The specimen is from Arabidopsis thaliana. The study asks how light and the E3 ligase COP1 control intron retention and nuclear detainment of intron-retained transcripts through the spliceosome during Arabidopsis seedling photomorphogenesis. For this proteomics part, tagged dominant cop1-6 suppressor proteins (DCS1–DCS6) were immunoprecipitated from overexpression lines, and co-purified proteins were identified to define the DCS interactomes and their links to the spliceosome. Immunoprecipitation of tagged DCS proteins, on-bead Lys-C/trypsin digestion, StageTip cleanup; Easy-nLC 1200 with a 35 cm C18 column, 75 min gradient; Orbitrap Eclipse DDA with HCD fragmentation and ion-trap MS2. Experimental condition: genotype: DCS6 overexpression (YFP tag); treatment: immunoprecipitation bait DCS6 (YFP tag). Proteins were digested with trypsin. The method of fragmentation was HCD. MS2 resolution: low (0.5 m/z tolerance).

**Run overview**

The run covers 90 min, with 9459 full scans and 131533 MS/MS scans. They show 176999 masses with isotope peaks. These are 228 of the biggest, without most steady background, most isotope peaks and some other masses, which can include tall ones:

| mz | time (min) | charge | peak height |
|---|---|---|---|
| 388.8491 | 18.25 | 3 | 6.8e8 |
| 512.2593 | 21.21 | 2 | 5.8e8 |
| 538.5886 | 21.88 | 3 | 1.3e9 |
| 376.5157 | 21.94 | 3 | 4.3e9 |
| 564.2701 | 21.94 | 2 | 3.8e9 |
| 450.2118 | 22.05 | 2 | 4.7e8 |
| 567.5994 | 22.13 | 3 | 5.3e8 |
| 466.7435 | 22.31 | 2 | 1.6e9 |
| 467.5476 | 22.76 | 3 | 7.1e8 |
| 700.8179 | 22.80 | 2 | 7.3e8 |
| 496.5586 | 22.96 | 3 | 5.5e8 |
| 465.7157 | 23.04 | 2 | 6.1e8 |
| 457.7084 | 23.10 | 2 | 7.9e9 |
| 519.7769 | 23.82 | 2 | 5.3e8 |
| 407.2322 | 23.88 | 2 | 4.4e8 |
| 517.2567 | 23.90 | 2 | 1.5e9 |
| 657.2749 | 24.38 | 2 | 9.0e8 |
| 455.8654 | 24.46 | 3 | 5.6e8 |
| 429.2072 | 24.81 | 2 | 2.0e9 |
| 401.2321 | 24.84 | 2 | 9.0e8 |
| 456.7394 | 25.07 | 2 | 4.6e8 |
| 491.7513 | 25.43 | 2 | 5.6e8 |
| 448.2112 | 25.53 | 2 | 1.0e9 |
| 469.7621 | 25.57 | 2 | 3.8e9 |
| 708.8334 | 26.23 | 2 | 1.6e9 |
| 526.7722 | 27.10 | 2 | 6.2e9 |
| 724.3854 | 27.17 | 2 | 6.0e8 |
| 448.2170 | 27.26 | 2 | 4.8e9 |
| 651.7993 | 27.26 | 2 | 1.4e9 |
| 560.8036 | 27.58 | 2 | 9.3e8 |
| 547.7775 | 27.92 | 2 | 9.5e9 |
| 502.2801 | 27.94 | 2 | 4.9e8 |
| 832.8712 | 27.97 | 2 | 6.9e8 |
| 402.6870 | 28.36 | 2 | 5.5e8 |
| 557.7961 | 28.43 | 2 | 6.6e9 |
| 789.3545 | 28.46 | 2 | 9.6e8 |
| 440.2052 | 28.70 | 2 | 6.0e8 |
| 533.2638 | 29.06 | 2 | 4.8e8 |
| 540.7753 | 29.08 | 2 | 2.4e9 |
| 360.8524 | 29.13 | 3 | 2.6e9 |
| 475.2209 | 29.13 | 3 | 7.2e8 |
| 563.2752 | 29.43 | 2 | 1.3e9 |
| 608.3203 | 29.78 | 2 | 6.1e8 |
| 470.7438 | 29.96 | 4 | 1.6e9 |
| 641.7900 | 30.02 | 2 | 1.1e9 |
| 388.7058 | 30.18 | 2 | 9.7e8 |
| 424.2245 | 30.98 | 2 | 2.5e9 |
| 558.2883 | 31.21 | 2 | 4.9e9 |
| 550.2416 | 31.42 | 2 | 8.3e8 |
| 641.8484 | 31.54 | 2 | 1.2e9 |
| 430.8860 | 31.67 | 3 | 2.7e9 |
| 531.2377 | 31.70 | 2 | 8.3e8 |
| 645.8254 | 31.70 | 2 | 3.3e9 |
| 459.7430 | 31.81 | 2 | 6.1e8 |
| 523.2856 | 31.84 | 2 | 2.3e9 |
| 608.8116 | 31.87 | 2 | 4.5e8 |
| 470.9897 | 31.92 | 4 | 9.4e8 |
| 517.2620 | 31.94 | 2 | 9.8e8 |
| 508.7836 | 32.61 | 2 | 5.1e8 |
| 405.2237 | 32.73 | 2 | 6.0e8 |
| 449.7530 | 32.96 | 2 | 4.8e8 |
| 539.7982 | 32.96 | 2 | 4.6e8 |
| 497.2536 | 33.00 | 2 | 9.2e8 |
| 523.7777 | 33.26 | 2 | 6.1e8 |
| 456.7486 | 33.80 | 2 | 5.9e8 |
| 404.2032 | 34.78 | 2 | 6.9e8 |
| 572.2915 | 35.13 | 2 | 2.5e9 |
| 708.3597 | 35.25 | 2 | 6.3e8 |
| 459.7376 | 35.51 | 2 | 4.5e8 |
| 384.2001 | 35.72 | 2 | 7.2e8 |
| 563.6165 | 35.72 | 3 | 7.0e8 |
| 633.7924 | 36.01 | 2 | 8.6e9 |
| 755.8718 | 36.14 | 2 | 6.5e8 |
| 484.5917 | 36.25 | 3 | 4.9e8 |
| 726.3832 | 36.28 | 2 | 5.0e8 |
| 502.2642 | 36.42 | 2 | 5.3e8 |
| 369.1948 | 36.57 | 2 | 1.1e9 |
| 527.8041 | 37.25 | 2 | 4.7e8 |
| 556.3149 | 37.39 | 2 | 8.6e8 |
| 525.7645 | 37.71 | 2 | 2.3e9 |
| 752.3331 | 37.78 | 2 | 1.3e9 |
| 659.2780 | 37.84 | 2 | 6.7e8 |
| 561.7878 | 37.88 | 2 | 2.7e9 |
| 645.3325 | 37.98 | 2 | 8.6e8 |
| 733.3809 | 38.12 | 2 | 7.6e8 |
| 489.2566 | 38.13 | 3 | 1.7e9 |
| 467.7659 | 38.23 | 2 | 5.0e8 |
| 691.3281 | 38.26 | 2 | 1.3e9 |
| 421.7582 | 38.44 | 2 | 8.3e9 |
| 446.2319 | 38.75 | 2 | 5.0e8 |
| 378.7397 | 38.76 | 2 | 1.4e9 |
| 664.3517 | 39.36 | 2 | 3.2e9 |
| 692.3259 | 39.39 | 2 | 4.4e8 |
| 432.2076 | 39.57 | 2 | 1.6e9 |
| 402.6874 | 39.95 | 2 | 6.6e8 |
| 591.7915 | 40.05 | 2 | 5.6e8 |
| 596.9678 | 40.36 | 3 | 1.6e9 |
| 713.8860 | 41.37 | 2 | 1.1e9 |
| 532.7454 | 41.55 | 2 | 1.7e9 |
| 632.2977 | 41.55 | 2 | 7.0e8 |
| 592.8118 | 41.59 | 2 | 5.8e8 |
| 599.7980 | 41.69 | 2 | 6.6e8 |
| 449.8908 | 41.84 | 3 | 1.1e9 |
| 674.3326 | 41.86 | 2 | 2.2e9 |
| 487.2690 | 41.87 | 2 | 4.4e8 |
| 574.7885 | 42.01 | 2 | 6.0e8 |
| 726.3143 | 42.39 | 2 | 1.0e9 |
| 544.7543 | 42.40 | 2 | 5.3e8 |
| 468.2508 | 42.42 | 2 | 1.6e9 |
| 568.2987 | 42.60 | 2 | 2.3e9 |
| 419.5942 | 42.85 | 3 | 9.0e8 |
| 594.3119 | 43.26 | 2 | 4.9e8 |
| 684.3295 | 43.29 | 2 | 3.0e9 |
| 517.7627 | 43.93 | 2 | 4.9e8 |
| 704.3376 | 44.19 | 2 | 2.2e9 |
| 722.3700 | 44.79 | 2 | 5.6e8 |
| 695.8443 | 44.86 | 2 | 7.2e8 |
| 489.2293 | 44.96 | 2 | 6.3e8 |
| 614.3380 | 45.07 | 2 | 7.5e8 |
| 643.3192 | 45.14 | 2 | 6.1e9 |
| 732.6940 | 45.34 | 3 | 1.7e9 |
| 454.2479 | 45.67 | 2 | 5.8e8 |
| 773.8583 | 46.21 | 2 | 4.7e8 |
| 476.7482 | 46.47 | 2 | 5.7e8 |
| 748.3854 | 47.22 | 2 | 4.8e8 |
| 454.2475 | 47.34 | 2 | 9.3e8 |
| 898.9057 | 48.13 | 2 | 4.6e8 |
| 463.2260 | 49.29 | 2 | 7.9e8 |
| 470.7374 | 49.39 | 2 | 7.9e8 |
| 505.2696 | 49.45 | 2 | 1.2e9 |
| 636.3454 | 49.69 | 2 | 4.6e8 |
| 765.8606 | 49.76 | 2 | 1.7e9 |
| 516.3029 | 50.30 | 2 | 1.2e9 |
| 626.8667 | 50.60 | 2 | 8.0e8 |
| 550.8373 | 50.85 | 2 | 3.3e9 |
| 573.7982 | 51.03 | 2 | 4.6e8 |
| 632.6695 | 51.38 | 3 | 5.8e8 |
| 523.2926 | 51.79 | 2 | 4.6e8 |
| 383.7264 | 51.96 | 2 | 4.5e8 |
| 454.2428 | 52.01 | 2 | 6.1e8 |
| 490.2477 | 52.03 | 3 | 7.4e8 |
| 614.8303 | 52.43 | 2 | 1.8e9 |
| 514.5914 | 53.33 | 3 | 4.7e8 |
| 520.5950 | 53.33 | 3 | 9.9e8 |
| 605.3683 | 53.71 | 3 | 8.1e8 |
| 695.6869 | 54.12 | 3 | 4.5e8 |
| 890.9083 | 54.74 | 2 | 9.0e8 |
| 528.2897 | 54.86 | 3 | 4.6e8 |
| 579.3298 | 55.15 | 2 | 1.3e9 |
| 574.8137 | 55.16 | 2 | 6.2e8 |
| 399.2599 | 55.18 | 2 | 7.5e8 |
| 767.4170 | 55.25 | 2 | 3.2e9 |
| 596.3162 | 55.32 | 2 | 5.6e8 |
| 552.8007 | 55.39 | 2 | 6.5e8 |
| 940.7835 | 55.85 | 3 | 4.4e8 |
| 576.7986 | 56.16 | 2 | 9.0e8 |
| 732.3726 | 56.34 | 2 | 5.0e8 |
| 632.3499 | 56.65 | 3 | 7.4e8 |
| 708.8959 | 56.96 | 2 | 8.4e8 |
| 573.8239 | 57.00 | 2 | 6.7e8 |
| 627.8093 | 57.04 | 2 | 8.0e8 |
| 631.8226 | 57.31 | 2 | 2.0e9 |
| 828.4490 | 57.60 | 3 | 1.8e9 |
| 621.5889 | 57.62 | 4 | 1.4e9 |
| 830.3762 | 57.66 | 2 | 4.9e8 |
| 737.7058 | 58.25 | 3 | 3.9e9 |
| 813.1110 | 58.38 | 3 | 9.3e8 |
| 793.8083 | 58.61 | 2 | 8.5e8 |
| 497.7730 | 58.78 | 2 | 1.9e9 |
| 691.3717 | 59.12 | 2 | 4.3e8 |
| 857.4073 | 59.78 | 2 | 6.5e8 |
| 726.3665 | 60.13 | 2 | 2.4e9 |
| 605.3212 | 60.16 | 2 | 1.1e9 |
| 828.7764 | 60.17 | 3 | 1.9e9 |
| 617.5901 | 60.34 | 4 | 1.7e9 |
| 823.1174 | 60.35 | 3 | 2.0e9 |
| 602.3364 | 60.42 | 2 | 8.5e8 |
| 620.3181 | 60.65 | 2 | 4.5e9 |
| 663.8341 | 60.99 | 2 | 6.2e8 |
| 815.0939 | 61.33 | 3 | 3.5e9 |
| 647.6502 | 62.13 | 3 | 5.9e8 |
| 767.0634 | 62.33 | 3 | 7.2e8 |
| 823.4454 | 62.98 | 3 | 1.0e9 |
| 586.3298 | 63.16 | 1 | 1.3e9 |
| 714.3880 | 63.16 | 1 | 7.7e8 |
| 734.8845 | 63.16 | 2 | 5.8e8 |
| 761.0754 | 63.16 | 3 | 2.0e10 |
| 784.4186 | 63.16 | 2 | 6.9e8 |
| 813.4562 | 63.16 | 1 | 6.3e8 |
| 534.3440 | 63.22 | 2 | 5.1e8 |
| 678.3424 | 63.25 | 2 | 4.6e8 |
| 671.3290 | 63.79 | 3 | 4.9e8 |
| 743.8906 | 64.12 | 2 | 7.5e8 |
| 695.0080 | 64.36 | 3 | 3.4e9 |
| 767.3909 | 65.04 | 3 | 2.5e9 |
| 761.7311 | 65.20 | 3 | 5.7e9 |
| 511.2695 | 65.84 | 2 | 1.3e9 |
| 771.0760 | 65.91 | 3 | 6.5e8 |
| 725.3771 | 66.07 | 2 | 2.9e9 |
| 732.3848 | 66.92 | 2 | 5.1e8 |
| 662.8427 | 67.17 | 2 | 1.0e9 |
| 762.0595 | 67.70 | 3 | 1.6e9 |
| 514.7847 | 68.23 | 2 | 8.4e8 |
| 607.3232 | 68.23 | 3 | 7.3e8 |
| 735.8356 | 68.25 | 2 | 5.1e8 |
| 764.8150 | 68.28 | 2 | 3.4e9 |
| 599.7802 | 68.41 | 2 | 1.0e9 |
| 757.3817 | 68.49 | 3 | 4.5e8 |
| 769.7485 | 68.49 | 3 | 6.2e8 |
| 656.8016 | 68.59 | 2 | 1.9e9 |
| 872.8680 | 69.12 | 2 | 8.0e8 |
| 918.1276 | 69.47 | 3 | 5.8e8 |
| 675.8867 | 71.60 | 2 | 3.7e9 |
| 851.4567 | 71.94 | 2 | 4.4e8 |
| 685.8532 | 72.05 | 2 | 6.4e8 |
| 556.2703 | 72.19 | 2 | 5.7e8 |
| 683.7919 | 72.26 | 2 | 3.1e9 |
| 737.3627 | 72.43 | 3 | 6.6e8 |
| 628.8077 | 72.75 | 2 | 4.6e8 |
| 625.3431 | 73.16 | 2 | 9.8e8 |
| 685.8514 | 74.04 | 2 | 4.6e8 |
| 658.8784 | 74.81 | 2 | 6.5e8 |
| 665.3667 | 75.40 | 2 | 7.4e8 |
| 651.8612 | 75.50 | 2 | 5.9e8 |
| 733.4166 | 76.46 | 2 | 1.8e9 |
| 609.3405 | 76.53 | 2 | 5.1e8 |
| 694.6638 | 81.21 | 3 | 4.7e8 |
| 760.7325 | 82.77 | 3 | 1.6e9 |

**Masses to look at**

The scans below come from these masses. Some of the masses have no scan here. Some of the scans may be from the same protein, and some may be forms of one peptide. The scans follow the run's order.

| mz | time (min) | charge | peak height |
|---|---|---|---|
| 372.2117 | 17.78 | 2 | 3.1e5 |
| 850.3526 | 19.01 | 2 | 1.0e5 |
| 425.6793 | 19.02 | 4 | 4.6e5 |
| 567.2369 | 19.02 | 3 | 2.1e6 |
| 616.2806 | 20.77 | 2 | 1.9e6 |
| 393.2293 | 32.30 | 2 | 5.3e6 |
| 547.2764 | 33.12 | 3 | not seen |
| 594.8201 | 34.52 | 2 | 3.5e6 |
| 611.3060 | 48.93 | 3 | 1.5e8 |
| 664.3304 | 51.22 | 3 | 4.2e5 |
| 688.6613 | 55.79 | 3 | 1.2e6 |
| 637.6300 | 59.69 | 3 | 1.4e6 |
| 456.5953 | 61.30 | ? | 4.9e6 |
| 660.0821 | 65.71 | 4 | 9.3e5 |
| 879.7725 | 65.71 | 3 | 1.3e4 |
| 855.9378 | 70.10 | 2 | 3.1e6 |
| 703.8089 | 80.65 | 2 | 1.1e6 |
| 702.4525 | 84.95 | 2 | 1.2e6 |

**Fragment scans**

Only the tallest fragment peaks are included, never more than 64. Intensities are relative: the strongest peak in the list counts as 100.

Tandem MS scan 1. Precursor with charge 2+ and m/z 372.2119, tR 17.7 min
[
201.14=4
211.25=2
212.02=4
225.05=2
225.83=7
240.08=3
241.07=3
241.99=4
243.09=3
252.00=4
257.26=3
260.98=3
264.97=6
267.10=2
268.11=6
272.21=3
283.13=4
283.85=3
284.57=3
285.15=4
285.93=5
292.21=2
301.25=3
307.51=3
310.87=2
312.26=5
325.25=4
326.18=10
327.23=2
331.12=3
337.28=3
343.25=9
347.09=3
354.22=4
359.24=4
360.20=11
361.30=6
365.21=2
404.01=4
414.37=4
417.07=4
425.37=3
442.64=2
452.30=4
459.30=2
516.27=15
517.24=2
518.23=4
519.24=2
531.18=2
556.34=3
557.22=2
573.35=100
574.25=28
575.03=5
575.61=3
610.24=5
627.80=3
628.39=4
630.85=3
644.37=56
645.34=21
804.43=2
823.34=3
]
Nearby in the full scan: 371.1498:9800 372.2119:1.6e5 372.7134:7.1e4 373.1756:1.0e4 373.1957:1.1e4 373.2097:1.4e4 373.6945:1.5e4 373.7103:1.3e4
Peptide call: VAGGVGQR - firm, 99%
Fragment ions:
360.20  y3
459.30  y4
516.27  y5
573.35  y6
644.37  y7
343.25  y3-NH3
267.10  b4-H2O
517.24  y5 M+1
574.25  y6 M+1
645.34  y7 M+1

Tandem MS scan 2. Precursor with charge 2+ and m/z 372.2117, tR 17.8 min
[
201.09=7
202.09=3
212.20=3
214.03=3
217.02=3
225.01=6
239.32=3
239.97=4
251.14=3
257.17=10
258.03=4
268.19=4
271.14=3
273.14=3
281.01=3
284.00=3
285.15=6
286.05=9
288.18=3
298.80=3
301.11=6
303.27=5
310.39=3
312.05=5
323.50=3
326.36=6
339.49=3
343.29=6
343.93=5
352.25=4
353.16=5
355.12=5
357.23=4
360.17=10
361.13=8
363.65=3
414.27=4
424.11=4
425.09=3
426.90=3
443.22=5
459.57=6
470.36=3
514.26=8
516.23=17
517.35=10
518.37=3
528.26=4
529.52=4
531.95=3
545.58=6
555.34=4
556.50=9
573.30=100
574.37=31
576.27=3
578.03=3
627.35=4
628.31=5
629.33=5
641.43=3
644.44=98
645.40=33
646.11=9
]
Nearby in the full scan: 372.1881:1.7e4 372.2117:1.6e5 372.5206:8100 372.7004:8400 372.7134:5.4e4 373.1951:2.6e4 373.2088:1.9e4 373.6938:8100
Same precursor as scan 1 and at about the same time. Shared peaks include that scan's y3, y5, y6 and y7.
Peptide call: VAGGVGQR - firm, 99%
Fragment ions:
303.27  y2
360.17  y3
516.23  y5
573.30  y6
644.44  y7
627.35  y7-NH3
257.17  a4
574.37  y6 M+1
645.40  y7 M+1

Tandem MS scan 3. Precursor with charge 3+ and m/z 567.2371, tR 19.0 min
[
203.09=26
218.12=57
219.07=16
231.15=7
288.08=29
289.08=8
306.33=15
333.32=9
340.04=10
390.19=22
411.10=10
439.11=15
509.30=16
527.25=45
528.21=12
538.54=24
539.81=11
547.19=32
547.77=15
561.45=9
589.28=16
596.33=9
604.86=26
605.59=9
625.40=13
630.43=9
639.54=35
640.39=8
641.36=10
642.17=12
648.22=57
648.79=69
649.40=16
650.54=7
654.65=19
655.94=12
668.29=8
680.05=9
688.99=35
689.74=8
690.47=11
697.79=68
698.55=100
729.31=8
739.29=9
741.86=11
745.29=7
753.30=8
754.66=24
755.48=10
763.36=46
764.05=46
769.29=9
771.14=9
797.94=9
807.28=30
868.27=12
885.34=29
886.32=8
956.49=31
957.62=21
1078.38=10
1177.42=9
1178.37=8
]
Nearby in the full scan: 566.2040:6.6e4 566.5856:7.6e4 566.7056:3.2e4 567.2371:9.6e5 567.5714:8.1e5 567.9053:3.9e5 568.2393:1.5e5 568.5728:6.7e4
Peptide call: SSMVSDHANEDHGDAK - firm, 99%
Fragment ions:
218.12  y2
390.19  y4
527.25  y5
642.17  y6
885.34  y8
956.49  y9
547.19  y10²⁺
604.86  y11²⁺
648.22  y12²⁺
697.79  y13²⁺
763.36  y14²⁺
807.28  y15²⁺
655.94  b12²⁺
741.86  b14²⁺
753.30  y7-H2O
797.94  y15-H2O²⁺
288.08  b3-H2O
589.28  b6-H2O
509.30  y14³⁺ or y5-H2O
561.45  precursor-H2O³⁺
528.21  y5 M+1
886.32  y8 M+1
957.62  y9 M+1

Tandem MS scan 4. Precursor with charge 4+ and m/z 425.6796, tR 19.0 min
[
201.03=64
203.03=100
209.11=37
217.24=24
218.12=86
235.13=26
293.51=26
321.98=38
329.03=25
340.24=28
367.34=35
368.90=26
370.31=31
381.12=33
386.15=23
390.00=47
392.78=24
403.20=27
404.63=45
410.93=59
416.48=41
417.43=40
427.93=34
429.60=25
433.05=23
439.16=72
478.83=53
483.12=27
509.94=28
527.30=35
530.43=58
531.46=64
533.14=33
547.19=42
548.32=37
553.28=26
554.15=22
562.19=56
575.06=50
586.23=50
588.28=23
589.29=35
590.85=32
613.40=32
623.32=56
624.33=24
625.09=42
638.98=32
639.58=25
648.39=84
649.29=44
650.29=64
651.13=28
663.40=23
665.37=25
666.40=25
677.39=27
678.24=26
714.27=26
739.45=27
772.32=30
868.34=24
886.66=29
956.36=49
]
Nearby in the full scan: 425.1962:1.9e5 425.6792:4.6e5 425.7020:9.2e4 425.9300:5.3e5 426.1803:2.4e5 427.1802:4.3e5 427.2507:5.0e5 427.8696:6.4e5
Same neutral mass as scan 3, in a different charge state and at about the same time. Shared peaks include that scan's y2, y4, y5, y9, y10²⁺ and y12²⁺.
Peptide call: SSMVSDHANEDHGDAK - firm, 99%
Fragment ions:
218.12  y2
390.00  y4
527.30  y5
386.15  y7²⁺
956.36  y9
478.83  y9²⁺
547.19  y10²⁺
648.39  y12²⁺
868.34  y8-NH3

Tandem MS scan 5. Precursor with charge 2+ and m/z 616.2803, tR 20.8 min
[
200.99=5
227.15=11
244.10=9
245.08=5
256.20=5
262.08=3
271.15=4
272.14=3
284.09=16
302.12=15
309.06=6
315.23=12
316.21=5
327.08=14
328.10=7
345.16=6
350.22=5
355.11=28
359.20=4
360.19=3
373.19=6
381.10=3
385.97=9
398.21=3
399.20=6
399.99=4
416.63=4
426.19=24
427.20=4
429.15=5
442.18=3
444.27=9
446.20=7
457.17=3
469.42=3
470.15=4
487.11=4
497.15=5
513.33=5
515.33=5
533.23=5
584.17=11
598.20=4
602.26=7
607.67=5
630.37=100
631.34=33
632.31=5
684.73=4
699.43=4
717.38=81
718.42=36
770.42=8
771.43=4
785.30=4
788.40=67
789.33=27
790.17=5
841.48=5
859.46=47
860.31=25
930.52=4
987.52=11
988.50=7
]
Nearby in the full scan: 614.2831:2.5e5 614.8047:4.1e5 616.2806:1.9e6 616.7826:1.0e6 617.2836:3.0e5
Peptide call: EDGAAASPSPSSR - firm, 99%
Fragment ions:
262.08  y2
446.20  y4
533.23  y5
630.37  y6
717.38  y7
359.20  y7²⁺
788.40  y8
859.46  y9
930.52  y10
987.52  y11
302.12  b3
373.19  b4
444.27  b5
602.26  b7
244.10  y2-H2O
770.42  y8-H2O
841.48  y9-H2O
227.15  b2-H2O
284.09  b3-H2O
355.11  b4-H2O
426.19  b5-H2O
497.15  b6-H2O
584.17  b7-H2O
345.16  a4
631.34  y6 M+1
718.42  y7 M+1
789.33  y8 M+1
860.31  y9 M+1
988.50  y11 M+1

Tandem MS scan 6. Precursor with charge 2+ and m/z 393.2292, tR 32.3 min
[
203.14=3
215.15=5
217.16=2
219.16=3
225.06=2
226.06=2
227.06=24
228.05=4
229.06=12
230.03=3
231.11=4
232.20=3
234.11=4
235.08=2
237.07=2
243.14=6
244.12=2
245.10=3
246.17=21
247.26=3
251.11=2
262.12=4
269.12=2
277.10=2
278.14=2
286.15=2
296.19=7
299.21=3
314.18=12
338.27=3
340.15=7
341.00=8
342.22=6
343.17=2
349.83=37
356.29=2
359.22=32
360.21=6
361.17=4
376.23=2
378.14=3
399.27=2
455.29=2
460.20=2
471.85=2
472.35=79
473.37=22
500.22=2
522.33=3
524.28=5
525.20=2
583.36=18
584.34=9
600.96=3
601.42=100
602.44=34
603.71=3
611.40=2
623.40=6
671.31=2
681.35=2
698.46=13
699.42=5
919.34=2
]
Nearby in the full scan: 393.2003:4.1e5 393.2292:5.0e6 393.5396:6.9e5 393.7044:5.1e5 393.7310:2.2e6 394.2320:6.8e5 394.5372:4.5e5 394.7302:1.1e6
Peptide call: SPELIAR - firm, 99%
Fragment ions:
246.17  y2
359.22  y3
472.35  y4
601.42  y5
698.46  y6
349.83  y6²⁺
314.18  b3
611.40  b6
229.06  y2-NH3
455.29  y4-NH3
296.19  b3-H2O
522.33  b5-H2O
286.15  a3
583.36  y5-H2O or a6
360.21  y3 M+1
473.37  y4 M+1
602.44  y5 M+1
699.42  y6 M+1

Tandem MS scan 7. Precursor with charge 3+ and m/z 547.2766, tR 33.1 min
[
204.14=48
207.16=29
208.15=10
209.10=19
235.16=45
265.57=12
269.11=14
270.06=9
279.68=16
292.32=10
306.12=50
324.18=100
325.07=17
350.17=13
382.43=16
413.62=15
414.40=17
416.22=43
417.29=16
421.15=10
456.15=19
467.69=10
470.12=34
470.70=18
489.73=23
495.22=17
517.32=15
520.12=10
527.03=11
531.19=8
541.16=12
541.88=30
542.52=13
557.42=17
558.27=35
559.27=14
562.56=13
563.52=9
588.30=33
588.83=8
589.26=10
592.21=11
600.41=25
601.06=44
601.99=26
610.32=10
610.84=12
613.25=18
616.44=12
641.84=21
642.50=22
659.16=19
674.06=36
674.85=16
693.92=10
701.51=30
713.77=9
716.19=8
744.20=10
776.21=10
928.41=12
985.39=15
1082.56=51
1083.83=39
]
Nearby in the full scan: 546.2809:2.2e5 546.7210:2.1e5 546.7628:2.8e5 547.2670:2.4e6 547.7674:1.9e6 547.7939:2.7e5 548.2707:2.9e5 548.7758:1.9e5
Peptide call: HADPHPGNLLATPDGK - firm, 99%
Fragment ions:
204.14  y2
416.22  y4
517.32  y5
588.30  y6
701.51  y7
1082.56  y11
541.88  y11²⁺
610.32  y12²⁺
659.16  y13²⁺
209.10  b2
324.18  b3
421.15  b4
558.27  b5
279.68  b5²⁺
413.62  b8²⁺
470.12  b9²⁺
527.03  b10²⁺
562.56  b11²⁺
306.12  b3-H2O
417.29  y4 M+1
559.27  b5 M+1

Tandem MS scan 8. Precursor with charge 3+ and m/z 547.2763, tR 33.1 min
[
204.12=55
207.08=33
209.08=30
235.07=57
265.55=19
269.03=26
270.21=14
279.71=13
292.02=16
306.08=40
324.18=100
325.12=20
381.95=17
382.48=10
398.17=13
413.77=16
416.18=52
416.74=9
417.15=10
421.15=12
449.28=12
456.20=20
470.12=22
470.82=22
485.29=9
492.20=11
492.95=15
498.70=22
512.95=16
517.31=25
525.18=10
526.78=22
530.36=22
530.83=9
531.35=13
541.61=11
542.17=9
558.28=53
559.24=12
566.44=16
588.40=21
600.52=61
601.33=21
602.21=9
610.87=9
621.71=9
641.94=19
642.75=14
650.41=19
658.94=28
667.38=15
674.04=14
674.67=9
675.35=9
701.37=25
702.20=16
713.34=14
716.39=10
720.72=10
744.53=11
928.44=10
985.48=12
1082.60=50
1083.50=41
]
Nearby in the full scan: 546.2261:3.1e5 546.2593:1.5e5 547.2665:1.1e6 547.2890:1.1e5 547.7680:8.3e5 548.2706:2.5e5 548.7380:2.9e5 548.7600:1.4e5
Same precursor as scan 7 and at about the same time. Shared peaks include that scan's b10²⁺, y2, y4, y5, y6, y7, y11 and y13²⁺.
Peptide call: HADPHPGNLLATPDGK - firm, 99%
Fragment ions:
204.12  y2
416.18  y4
517.31  y5
588.40  y6
701.37  y7
928.44  y9
985.48  y10
1082.60  y11
658.94  y13²⁺
716.39  y14²⁺
209.08  b2
324.18  b3
421.15  b4
558.28  b5
279.71  b5²⁺
413.77  b8²⁺
526.78  b10²⁺
398.17  y4-H2O
306.08  b3-H2O
559.24  b5 M+1
1083.50  y11 M+1

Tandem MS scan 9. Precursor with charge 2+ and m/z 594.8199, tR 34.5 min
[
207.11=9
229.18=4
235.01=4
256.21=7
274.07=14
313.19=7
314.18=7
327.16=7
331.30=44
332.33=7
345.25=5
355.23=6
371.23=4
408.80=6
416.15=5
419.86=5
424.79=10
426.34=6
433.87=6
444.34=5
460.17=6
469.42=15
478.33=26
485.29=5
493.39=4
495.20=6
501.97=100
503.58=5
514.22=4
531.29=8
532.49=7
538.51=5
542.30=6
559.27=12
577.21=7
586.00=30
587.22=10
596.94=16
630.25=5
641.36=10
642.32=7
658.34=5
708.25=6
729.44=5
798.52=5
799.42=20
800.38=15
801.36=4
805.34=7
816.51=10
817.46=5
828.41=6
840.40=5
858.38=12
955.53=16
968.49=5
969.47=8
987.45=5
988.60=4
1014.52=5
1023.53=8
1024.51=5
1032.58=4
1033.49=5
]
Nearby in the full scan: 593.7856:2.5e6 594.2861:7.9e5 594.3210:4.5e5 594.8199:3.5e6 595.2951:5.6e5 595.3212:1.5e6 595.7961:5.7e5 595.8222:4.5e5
Peptide call: ADSVSAVIDRR - firm, 99%
Fragment ions:
331.30  y2
658.34  y5
729.44  y6
816.51  y7
408.80  y7²⁺
501.97  y9²⁺
274.07  b3
460.17  b5
531.29  b6
630.25  b7
858.38  b9
1014.52  b10
313.19  y2-H2O
314.18  y2-NH3
542.30  y4-NH3
641.36  y5-NH3
798.52  y7-H2O
799.42  y7-NH3
256.21  b3-H2O
355.23  b4-H2O
840.40  b9-H2O
345.25  a4
559.27  y4 or y10²⁺
586.00  precursor-H2O²⁺
817.46  y7 M+1

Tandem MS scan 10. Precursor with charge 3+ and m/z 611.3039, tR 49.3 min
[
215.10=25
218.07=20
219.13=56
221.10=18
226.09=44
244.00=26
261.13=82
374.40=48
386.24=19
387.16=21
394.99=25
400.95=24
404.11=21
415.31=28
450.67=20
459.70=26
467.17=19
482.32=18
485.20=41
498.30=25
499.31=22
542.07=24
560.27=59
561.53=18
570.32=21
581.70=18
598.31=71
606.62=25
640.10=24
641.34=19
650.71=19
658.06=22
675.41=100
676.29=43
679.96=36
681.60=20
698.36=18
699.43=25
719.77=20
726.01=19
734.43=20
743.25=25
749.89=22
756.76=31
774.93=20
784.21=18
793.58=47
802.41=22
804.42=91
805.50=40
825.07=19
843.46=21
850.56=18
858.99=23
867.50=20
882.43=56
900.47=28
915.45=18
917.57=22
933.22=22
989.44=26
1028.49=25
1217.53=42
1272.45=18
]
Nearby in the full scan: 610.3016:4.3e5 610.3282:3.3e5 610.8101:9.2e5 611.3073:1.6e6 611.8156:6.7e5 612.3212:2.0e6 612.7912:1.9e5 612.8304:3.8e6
Peptide call: VFTHITGSGQEDWLNK - firm, 99%
Fragment ions:
261.13  y2
374.40  y3
560.27  y4
675.41  y5
804.42  y6
989.44  y8
793.58  y14²⁺
485.20  b4
598.31  b5
699.43  b6
900.47  b9
450.67  b9²⁺
1028.49  b10
1272.45  b12
467.17  b4-H2O
882.43  b9-H2O
219.13  a2
570.32  a5 or b11-H2O²⁺
843.46  b8 or b15²⁺
676.29  y5 M+1
805.50  y6 M+1

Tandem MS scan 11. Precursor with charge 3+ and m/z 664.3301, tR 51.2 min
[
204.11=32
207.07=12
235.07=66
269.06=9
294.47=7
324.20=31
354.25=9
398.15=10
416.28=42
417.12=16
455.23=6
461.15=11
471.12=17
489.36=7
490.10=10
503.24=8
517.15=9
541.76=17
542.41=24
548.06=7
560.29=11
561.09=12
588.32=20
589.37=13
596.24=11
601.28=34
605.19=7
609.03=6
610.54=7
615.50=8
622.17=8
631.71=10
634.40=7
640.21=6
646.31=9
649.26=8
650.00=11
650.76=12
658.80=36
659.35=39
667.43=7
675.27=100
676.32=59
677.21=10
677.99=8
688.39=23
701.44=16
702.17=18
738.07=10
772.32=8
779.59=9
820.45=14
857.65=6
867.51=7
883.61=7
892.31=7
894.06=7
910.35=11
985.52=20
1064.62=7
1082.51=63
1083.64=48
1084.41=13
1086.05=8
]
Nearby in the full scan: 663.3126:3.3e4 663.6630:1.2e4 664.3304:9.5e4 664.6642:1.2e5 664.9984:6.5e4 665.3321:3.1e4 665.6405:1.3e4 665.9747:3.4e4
Relative to scan 7, the neutral mass is about 351.16 Da heavier. Shared peaks include scan 7's y4, y5, y6, y7, y11, y11²⁺, y12²⁺ and y13²⁺. Moved by the same mass, divided by the ion's charge: scan 7's b2 to 560.29 (b5 here), b3 to 675.27 (b6 here), b4 to 772.32 (b7 here), b5²⁺ to 455.23 (b8²⁺ here), b11²⁺ to 738.07 (b14²⁺ here).
Peptide call: GFFHADPHPGNLLATPDGK - firm, 99%
Fragment ions:
204.11  y2
416.28  y4
517.15  y5
588.32  y6
701.44  y7
985.52  y10
1082.51  y11
541.76  y11²⁺
610.54  y12²⁺
659.35  y13²⁺
820.45  y16²⁺
894.06  y17²⁺
489.36  b4
560.29  b5
675.27  b6
772.32  b7
455.23  b8²⁺
738.07  b14²⁺
398.15  y4-H2O
1064.62  y11-H2O
601.28  y12-H2O²⁺
650.00  y13-H2O²⁺
471.12  b4-H2O
779.59  b15-H2O²⁺
324.20  a3
417.12  y4 M+1
1083.64  y11 M+1

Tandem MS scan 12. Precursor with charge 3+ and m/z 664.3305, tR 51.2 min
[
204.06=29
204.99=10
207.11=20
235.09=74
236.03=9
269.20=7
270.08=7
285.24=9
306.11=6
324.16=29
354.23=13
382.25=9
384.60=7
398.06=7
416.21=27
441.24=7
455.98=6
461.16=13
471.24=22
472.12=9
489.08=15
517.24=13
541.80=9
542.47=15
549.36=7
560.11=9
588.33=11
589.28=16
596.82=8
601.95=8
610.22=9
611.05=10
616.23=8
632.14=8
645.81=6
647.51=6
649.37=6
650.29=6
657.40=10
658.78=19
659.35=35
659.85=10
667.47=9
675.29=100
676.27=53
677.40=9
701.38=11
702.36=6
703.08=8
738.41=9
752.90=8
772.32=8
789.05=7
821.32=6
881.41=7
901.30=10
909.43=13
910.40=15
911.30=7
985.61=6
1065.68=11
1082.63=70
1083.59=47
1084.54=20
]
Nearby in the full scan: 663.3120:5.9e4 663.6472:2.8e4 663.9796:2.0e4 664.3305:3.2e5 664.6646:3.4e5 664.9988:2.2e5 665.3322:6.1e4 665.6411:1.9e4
Same precursor as scan 11 and at about the same time. The peaks in common include that scan's y5, y6, y7, y10, y11, y11²⁺, y12²⁺ and y13²⁺.
Peptide call: GFFHADPHPGNLLATPDGK - firm, 99%
Fragment ions:
204.06  y2
416.21  y4
517.24  y5
588.33  y6
701.38  y7
985.61  y10
1082.63  y11
541.80  y11²⁺
610.22  y12²⁺
659.35  y13²⁺
489.08  b4
560.11  b5
675.29  b6
772.32  b7
909.43  b8
589.28  b11²⁺
645.81  b12²⁺
471.24  b4-H2O
324.16  a3
881.41  a8
472.12  b4-H2O M+1
676.27  b6 M+1
1083.59  y11 M+1

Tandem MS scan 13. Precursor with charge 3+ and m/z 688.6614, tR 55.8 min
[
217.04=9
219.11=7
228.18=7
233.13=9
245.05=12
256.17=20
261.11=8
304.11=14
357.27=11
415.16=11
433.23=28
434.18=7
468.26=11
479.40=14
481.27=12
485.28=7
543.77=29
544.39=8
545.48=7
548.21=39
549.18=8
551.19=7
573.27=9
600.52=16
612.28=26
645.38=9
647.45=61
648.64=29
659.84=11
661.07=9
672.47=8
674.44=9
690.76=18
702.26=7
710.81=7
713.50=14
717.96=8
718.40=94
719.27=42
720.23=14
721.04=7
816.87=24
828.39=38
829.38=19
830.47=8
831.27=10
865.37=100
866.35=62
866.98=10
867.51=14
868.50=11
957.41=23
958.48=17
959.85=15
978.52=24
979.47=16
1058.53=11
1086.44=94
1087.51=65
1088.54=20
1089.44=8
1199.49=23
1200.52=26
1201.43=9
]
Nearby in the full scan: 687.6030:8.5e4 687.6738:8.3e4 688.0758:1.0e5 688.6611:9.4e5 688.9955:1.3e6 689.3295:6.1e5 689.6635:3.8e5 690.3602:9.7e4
Peptide call: RVPGAMTDEELFAVDEER - firm, 99%
Fragment ions:
304.11  y2
433.23  y3
548.21  y4
647.45  y5
718.40  y6
865.37  y7
978.52  y8
256.17  b2
481.27  b5
612.28  b6
713.50  b7
357.27  b7²⁺
828.39  b8
957.41  b9
479.40  b9²⁺
1086.44  b10
543.77  b10²⁺
1199.49  b11
600.52  b11²⁺
816.87  b15²⁺
717.96  y12-H2O²⁺
228.18  a2
415.16  y3-H2O or b8²⁺
434.18  y3 M+1
549.18  y4 M+1
648.64  y5 M+1
719.27  y6 M+1
829.38  b8 M+1
866.35  y7 M+1
958.48  b9 M+1
979.47  y8 M+1
1087.51  b10 M+1

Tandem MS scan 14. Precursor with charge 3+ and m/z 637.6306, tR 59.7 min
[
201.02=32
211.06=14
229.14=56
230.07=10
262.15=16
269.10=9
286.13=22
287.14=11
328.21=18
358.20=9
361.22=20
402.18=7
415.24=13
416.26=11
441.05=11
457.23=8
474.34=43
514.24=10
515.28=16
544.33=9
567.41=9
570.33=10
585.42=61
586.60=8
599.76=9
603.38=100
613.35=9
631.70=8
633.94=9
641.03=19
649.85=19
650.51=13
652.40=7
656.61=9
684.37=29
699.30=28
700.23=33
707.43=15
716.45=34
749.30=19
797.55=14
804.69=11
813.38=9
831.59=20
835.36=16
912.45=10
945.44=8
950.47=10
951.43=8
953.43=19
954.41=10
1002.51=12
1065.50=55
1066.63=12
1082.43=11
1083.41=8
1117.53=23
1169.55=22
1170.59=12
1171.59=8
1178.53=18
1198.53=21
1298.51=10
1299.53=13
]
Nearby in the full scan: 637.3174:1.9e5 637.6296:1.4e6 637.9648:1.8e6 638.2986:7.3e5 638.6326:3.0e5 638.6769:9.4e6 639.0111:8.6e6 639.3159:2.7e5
Peptide call: GEVEVVESEGEDHVFHL - firm, 99%
Fragment ions:
269.10  y2
515.28  y4
652.40  y5
953.43  y8
1082.43  y9
1169.55  y10
585.42  y10²⁺
1298.51  y11
649.85  y11²⁺
286.13  b3
514.24  b5
613.35  b6
415.24  b4 or b8²⁺
749.30  y13²⁺ or y6-H2O
631.70  precursor-H2O³⁺
954.41  y8 M+1
1083.41  y9 M+1
1170.59  y10 M+1

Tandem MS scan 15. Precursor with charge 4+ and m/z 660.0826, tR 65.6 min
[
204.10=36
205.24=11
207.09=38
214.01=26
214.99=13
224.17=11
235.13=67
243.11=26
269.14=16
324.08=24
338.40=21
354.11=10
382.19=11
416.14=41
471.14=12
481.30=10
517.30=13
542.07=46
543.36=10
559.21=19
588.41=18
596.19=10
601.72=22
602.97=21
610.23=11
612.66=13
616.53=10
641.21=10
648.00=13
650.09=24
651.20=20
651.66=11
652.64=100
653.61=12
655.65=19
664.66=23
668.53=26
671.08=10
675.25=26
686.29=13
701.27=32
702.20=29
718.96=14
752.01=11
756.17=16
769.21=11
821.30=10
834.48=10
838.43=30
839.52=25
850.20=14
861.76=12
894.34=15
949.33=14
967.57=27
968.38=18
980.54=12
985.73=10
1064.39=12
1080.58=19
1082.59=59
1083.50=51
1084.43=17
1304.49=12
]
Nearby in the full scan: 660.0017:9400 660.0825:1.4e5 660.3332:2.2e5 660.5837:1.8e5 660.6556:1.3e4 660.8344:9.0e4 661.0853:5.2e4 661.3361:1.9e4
Compared with scan 12, this peptide measures about 646.33 Da heavier. Shared peaks include scan 12's y4, y5, y6, y7, y10, y11, y11²⁺ and y12²⁺.
Peptide call: QLLEYGFFHADPHPGNLLATPDGK - firm, 99%
Fragment ions:
204.10  y2
416.14  y4
517.30  y5
588.41  y6
701.27  y7
985.73  y10
1082.59  y11
542.07  y11²⁺
610.23  y12²⁺
752.01  y15²⁺
894.34  y17²⁺
718.96  y20³⁺
224.17  b2-H2O
686.29  b6-H2O
980.54  b8-H2O
1304.49  b11-NH3
967.57  y18²⁺ or y10-H2O
655.65  precursor-H2O⁴⁺
1083.50  y11 M+1

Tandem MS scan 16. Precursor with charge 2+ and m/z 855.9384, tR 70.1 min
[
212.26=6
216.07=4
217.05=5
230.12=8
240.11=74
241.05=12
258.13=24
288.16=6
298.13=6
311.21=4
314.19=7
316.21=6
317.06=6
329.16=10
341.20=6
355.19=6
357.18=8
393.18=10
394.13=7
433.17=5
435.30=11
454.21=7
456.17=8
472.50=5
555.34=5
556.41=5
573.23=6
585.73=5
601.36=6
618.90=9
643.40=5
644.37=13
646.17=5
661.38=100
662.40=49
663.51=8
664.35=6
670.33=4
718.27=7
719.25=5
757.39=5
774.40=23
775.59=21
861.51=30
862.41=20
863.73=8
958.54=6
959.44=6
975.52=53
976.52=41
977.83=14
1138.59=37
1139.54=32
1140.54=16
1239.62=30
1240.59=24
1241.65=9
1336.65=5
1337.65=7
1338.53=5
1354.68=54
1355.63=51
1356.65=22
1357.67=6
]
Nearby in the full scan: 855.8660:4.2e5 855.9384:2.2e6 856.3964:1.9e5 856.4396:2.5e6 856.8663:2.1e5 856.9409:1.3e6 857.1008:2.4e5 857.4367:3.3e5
Peptide call: GTVVDTYNSLPEFLR - firm, 99%
Fragment ions:
288.16  y2
435.30  y3
661.38  y5
774.40  y6
861.51  y7
975.52  y8
1138.59  y9
1239.62  y10
1354.68  y11
258.13  b3
357.18  b4
573.23  b6
643.40  y5-H2O
644.37  y5-NH3
757.39  y6-NH3
958.54  y8-NH3
1336.65  y11-H2O
1337.65  y11-NH3
240.11  b3-H2O
454.21  b5-H2O
555.34  b6-H2O
230.12  a3
329.16  a4
662.40  y5 M+1
862.41  y7 M+1
976.52  y8 M+1
1139.54  y9 M+1
1240.59  y10 M+1
1338.53  y11-NH3 M+1
1355.63  y11 M+1

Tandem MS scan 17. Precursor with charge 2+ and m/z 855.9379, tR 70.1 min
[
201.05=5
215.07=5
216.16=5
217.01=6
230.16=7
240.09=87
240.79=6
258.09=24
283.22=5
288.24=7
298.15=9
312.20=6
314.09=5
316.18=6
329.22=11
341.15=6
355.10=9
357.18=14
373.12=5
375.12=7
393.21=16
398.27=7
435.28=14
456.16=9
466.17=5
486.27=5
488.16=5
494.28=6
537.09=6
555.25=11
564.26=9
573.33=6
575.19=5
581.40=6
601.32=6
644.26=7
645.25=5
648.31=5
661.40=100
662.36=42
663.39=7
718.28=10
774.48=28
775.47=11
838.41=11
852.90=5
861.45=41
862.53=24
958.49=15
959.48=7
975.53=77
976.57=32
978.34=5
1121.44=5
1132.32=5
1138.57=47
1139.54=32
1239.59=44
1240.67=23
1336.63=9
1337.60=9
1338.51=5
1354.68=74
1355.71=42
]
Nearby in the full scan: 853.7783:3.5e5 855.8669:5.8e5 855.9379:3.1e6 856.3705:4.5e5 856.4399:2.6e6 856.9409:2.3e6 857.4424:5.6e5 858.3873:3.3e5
Same precursor as scan 16 and at about the same time. Recurring here: scan 16's y3, y5, y6, y7, y8, y9, y10 and y11.
Peptide call: GTVVDTYNSLPEFLR - firm, 99%
Fragment ions:
288.24  y2
435.28  y3
564.26  y4
661.40  y5
774.48  y6
861.45  y7
975.53  y8
1138.57  y9
1239.59  y10
1354.68  y11
258.09  b3
357.18  b4
573.33  b6
644.26  y5-NH3
958.49  y8-NH3
1336.63  y11-H2O
1337.60  y11-NH3
240.09  b3-H2O
555.25  b6-H2O
230.16  a3
329.22  a4
718.28  b7-H2O or y12-H2O²⁺
662.36  y5 M+1
775.47  y6 M+1
862.53  y7 M+1
959.48  y8-NH3 M+1
976.57  y8 M+1
1139.54  y9 M+1
1240.67  y10 M+1
1338.51  y11-NH3 M+1
1355.71  y11 M+1

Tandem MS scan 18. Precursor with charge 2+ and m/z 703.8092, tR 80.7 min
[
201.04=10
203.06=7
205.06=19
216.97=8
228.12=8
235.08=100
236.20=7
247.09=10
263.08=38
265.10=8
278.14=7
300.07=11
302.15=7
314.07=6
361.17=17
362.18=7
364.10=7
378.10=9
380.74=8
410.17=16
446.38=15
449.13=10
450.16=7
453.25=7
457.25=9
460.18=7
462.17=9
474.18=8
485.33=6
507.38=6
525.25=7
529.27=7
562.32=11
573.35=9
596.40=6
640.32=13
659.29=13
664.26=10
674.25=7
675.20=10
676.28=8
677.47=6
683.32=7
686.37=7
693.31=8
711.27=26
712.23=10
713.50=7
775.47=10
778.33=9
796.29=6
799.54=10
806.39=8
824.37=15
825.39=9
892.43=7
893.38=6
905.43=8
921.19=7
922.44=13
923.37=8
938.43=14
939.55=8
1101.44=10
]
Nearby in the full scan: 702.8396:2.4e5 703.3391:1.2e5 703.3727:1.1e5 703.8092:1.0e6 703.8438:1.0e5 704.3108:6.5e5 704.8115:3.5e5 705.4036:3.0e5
Peptide call: DFFDDALNYTVS - firm, 99%
Fragment ions:
205.06  y2
263.08  b2
410.17  b3
525.25  b4
640.32  b5
711.27  b6
824.37  b7
938.43  b8
1101.44  b9
693.31  b6-H2O
806.39  b7-H2O
235.08  a2
683.32  a6
712.23  b6 M+1
825.39  b7 M+1
939.55  b8 M+1

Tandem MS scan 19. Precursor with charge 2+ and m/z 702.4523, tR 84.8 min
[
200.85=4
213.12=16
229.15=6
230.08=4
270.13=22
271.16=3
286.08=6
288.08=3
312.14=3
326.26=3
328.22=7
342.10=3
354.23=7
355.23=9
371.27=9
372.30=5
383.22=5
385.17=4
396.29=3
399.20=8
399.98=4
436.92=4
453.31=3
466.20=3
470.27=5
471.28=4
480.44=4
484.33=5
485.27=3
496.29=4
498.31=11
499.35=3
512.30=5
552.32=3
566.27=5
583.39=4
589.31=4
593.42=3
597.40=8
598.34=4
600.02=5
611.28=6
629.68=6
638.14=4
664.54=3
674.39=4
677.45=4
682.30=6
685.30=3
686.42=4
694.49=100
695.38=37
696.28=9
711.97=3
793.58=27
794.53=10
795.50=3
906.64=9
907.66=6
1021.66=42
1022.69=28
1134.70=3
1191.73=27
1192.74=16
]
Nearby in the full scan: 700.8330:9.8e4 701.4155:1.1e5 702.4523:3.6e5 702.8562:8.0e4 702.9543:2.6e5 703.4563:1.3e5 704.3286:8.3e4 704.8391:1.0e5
Peptide call: no reliable match

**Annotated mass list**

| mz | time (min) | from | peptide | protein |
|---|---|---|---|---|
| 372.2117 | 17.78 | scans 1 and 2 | VAGGVGQR | ABC1K3 |
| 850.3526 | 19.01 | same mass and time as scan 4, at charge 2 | SSMVSDHANEDHGDAK | hypothetical protein (A0A384KM82) |
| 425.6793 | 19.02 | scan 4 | SSMVSDHANEDHGDAK | hypothetical protein (A0A384KM82) |
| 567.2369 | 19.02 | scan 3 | SSMVSDHANEDHGDAK | hypothetical protein (A0A384KM82) |
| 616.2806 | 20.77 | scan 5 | EDGAAASPSPSSR | ABC1K3 |
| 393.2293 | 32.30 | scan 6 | SPELIAR | ABC1K3 |
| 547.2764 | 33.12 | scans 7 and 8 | HADPHPGNLLATPDGK | ABC1K3 |
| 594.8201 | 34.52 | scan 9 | ADSVSAVIDRR | hypothetical protein (A0A384KM82) |
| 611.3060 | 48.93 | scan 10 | VFTHITGSGQEDWLNK | CXE12 |
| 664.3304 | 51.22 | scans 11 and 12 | GFFHADPHPGNLLATPDGK | ABC1K3 |
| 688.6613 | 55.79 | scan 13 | RVPGAMTDEELFAVDEER | hypothetical protein (A0A384KM82) |
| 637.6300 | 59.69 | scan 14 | GEVEVVESEGEDHVFHL | CXE12 |
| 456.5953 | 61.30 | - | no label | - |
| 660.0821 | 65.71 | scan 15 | QLLEYGFFHADPHPGNLLATPDGK | ABC1K3 |
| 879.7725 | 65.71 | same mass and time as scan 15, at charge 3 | QLLEYGFFHADPHPGNLLATPDGK | ABC1K3 |
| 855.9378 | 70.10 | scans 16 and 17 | GTVVDTYNSLPEFLR | ABC1K3 |
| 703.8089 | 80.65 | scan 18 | DFFDDALNYTVS | ABC1K3 |
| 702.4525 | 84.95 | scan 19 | no label | - |

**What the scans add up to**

- Scans 1, 2, 5, 6, 7, 8, 11, 12, 15, 16, 17 and 18: 8 peptides of Protein ACTIVITY OF BC1 COMPLEX KINASE 3, chloroplastic (ABC1K3, Q9MA15). These scans cover residues 52-64, 97-103, 369-392, 452-463, 603-617 and 683-690 of its 711 residues.
- Scans 3, 4, 9 and 13: 3 peptides of hypothetical protein (At3g04470, A0A384KM82). These scans cover residues 53-63, 311-328 and 421-436 of its 640 residues.
- Scans 10 and 14: 2 peptides of Probable carboxylesterase 12 (CXE12, Q9SMN0). These scans cover residues 134-149 and 285-301 of its 324 residues.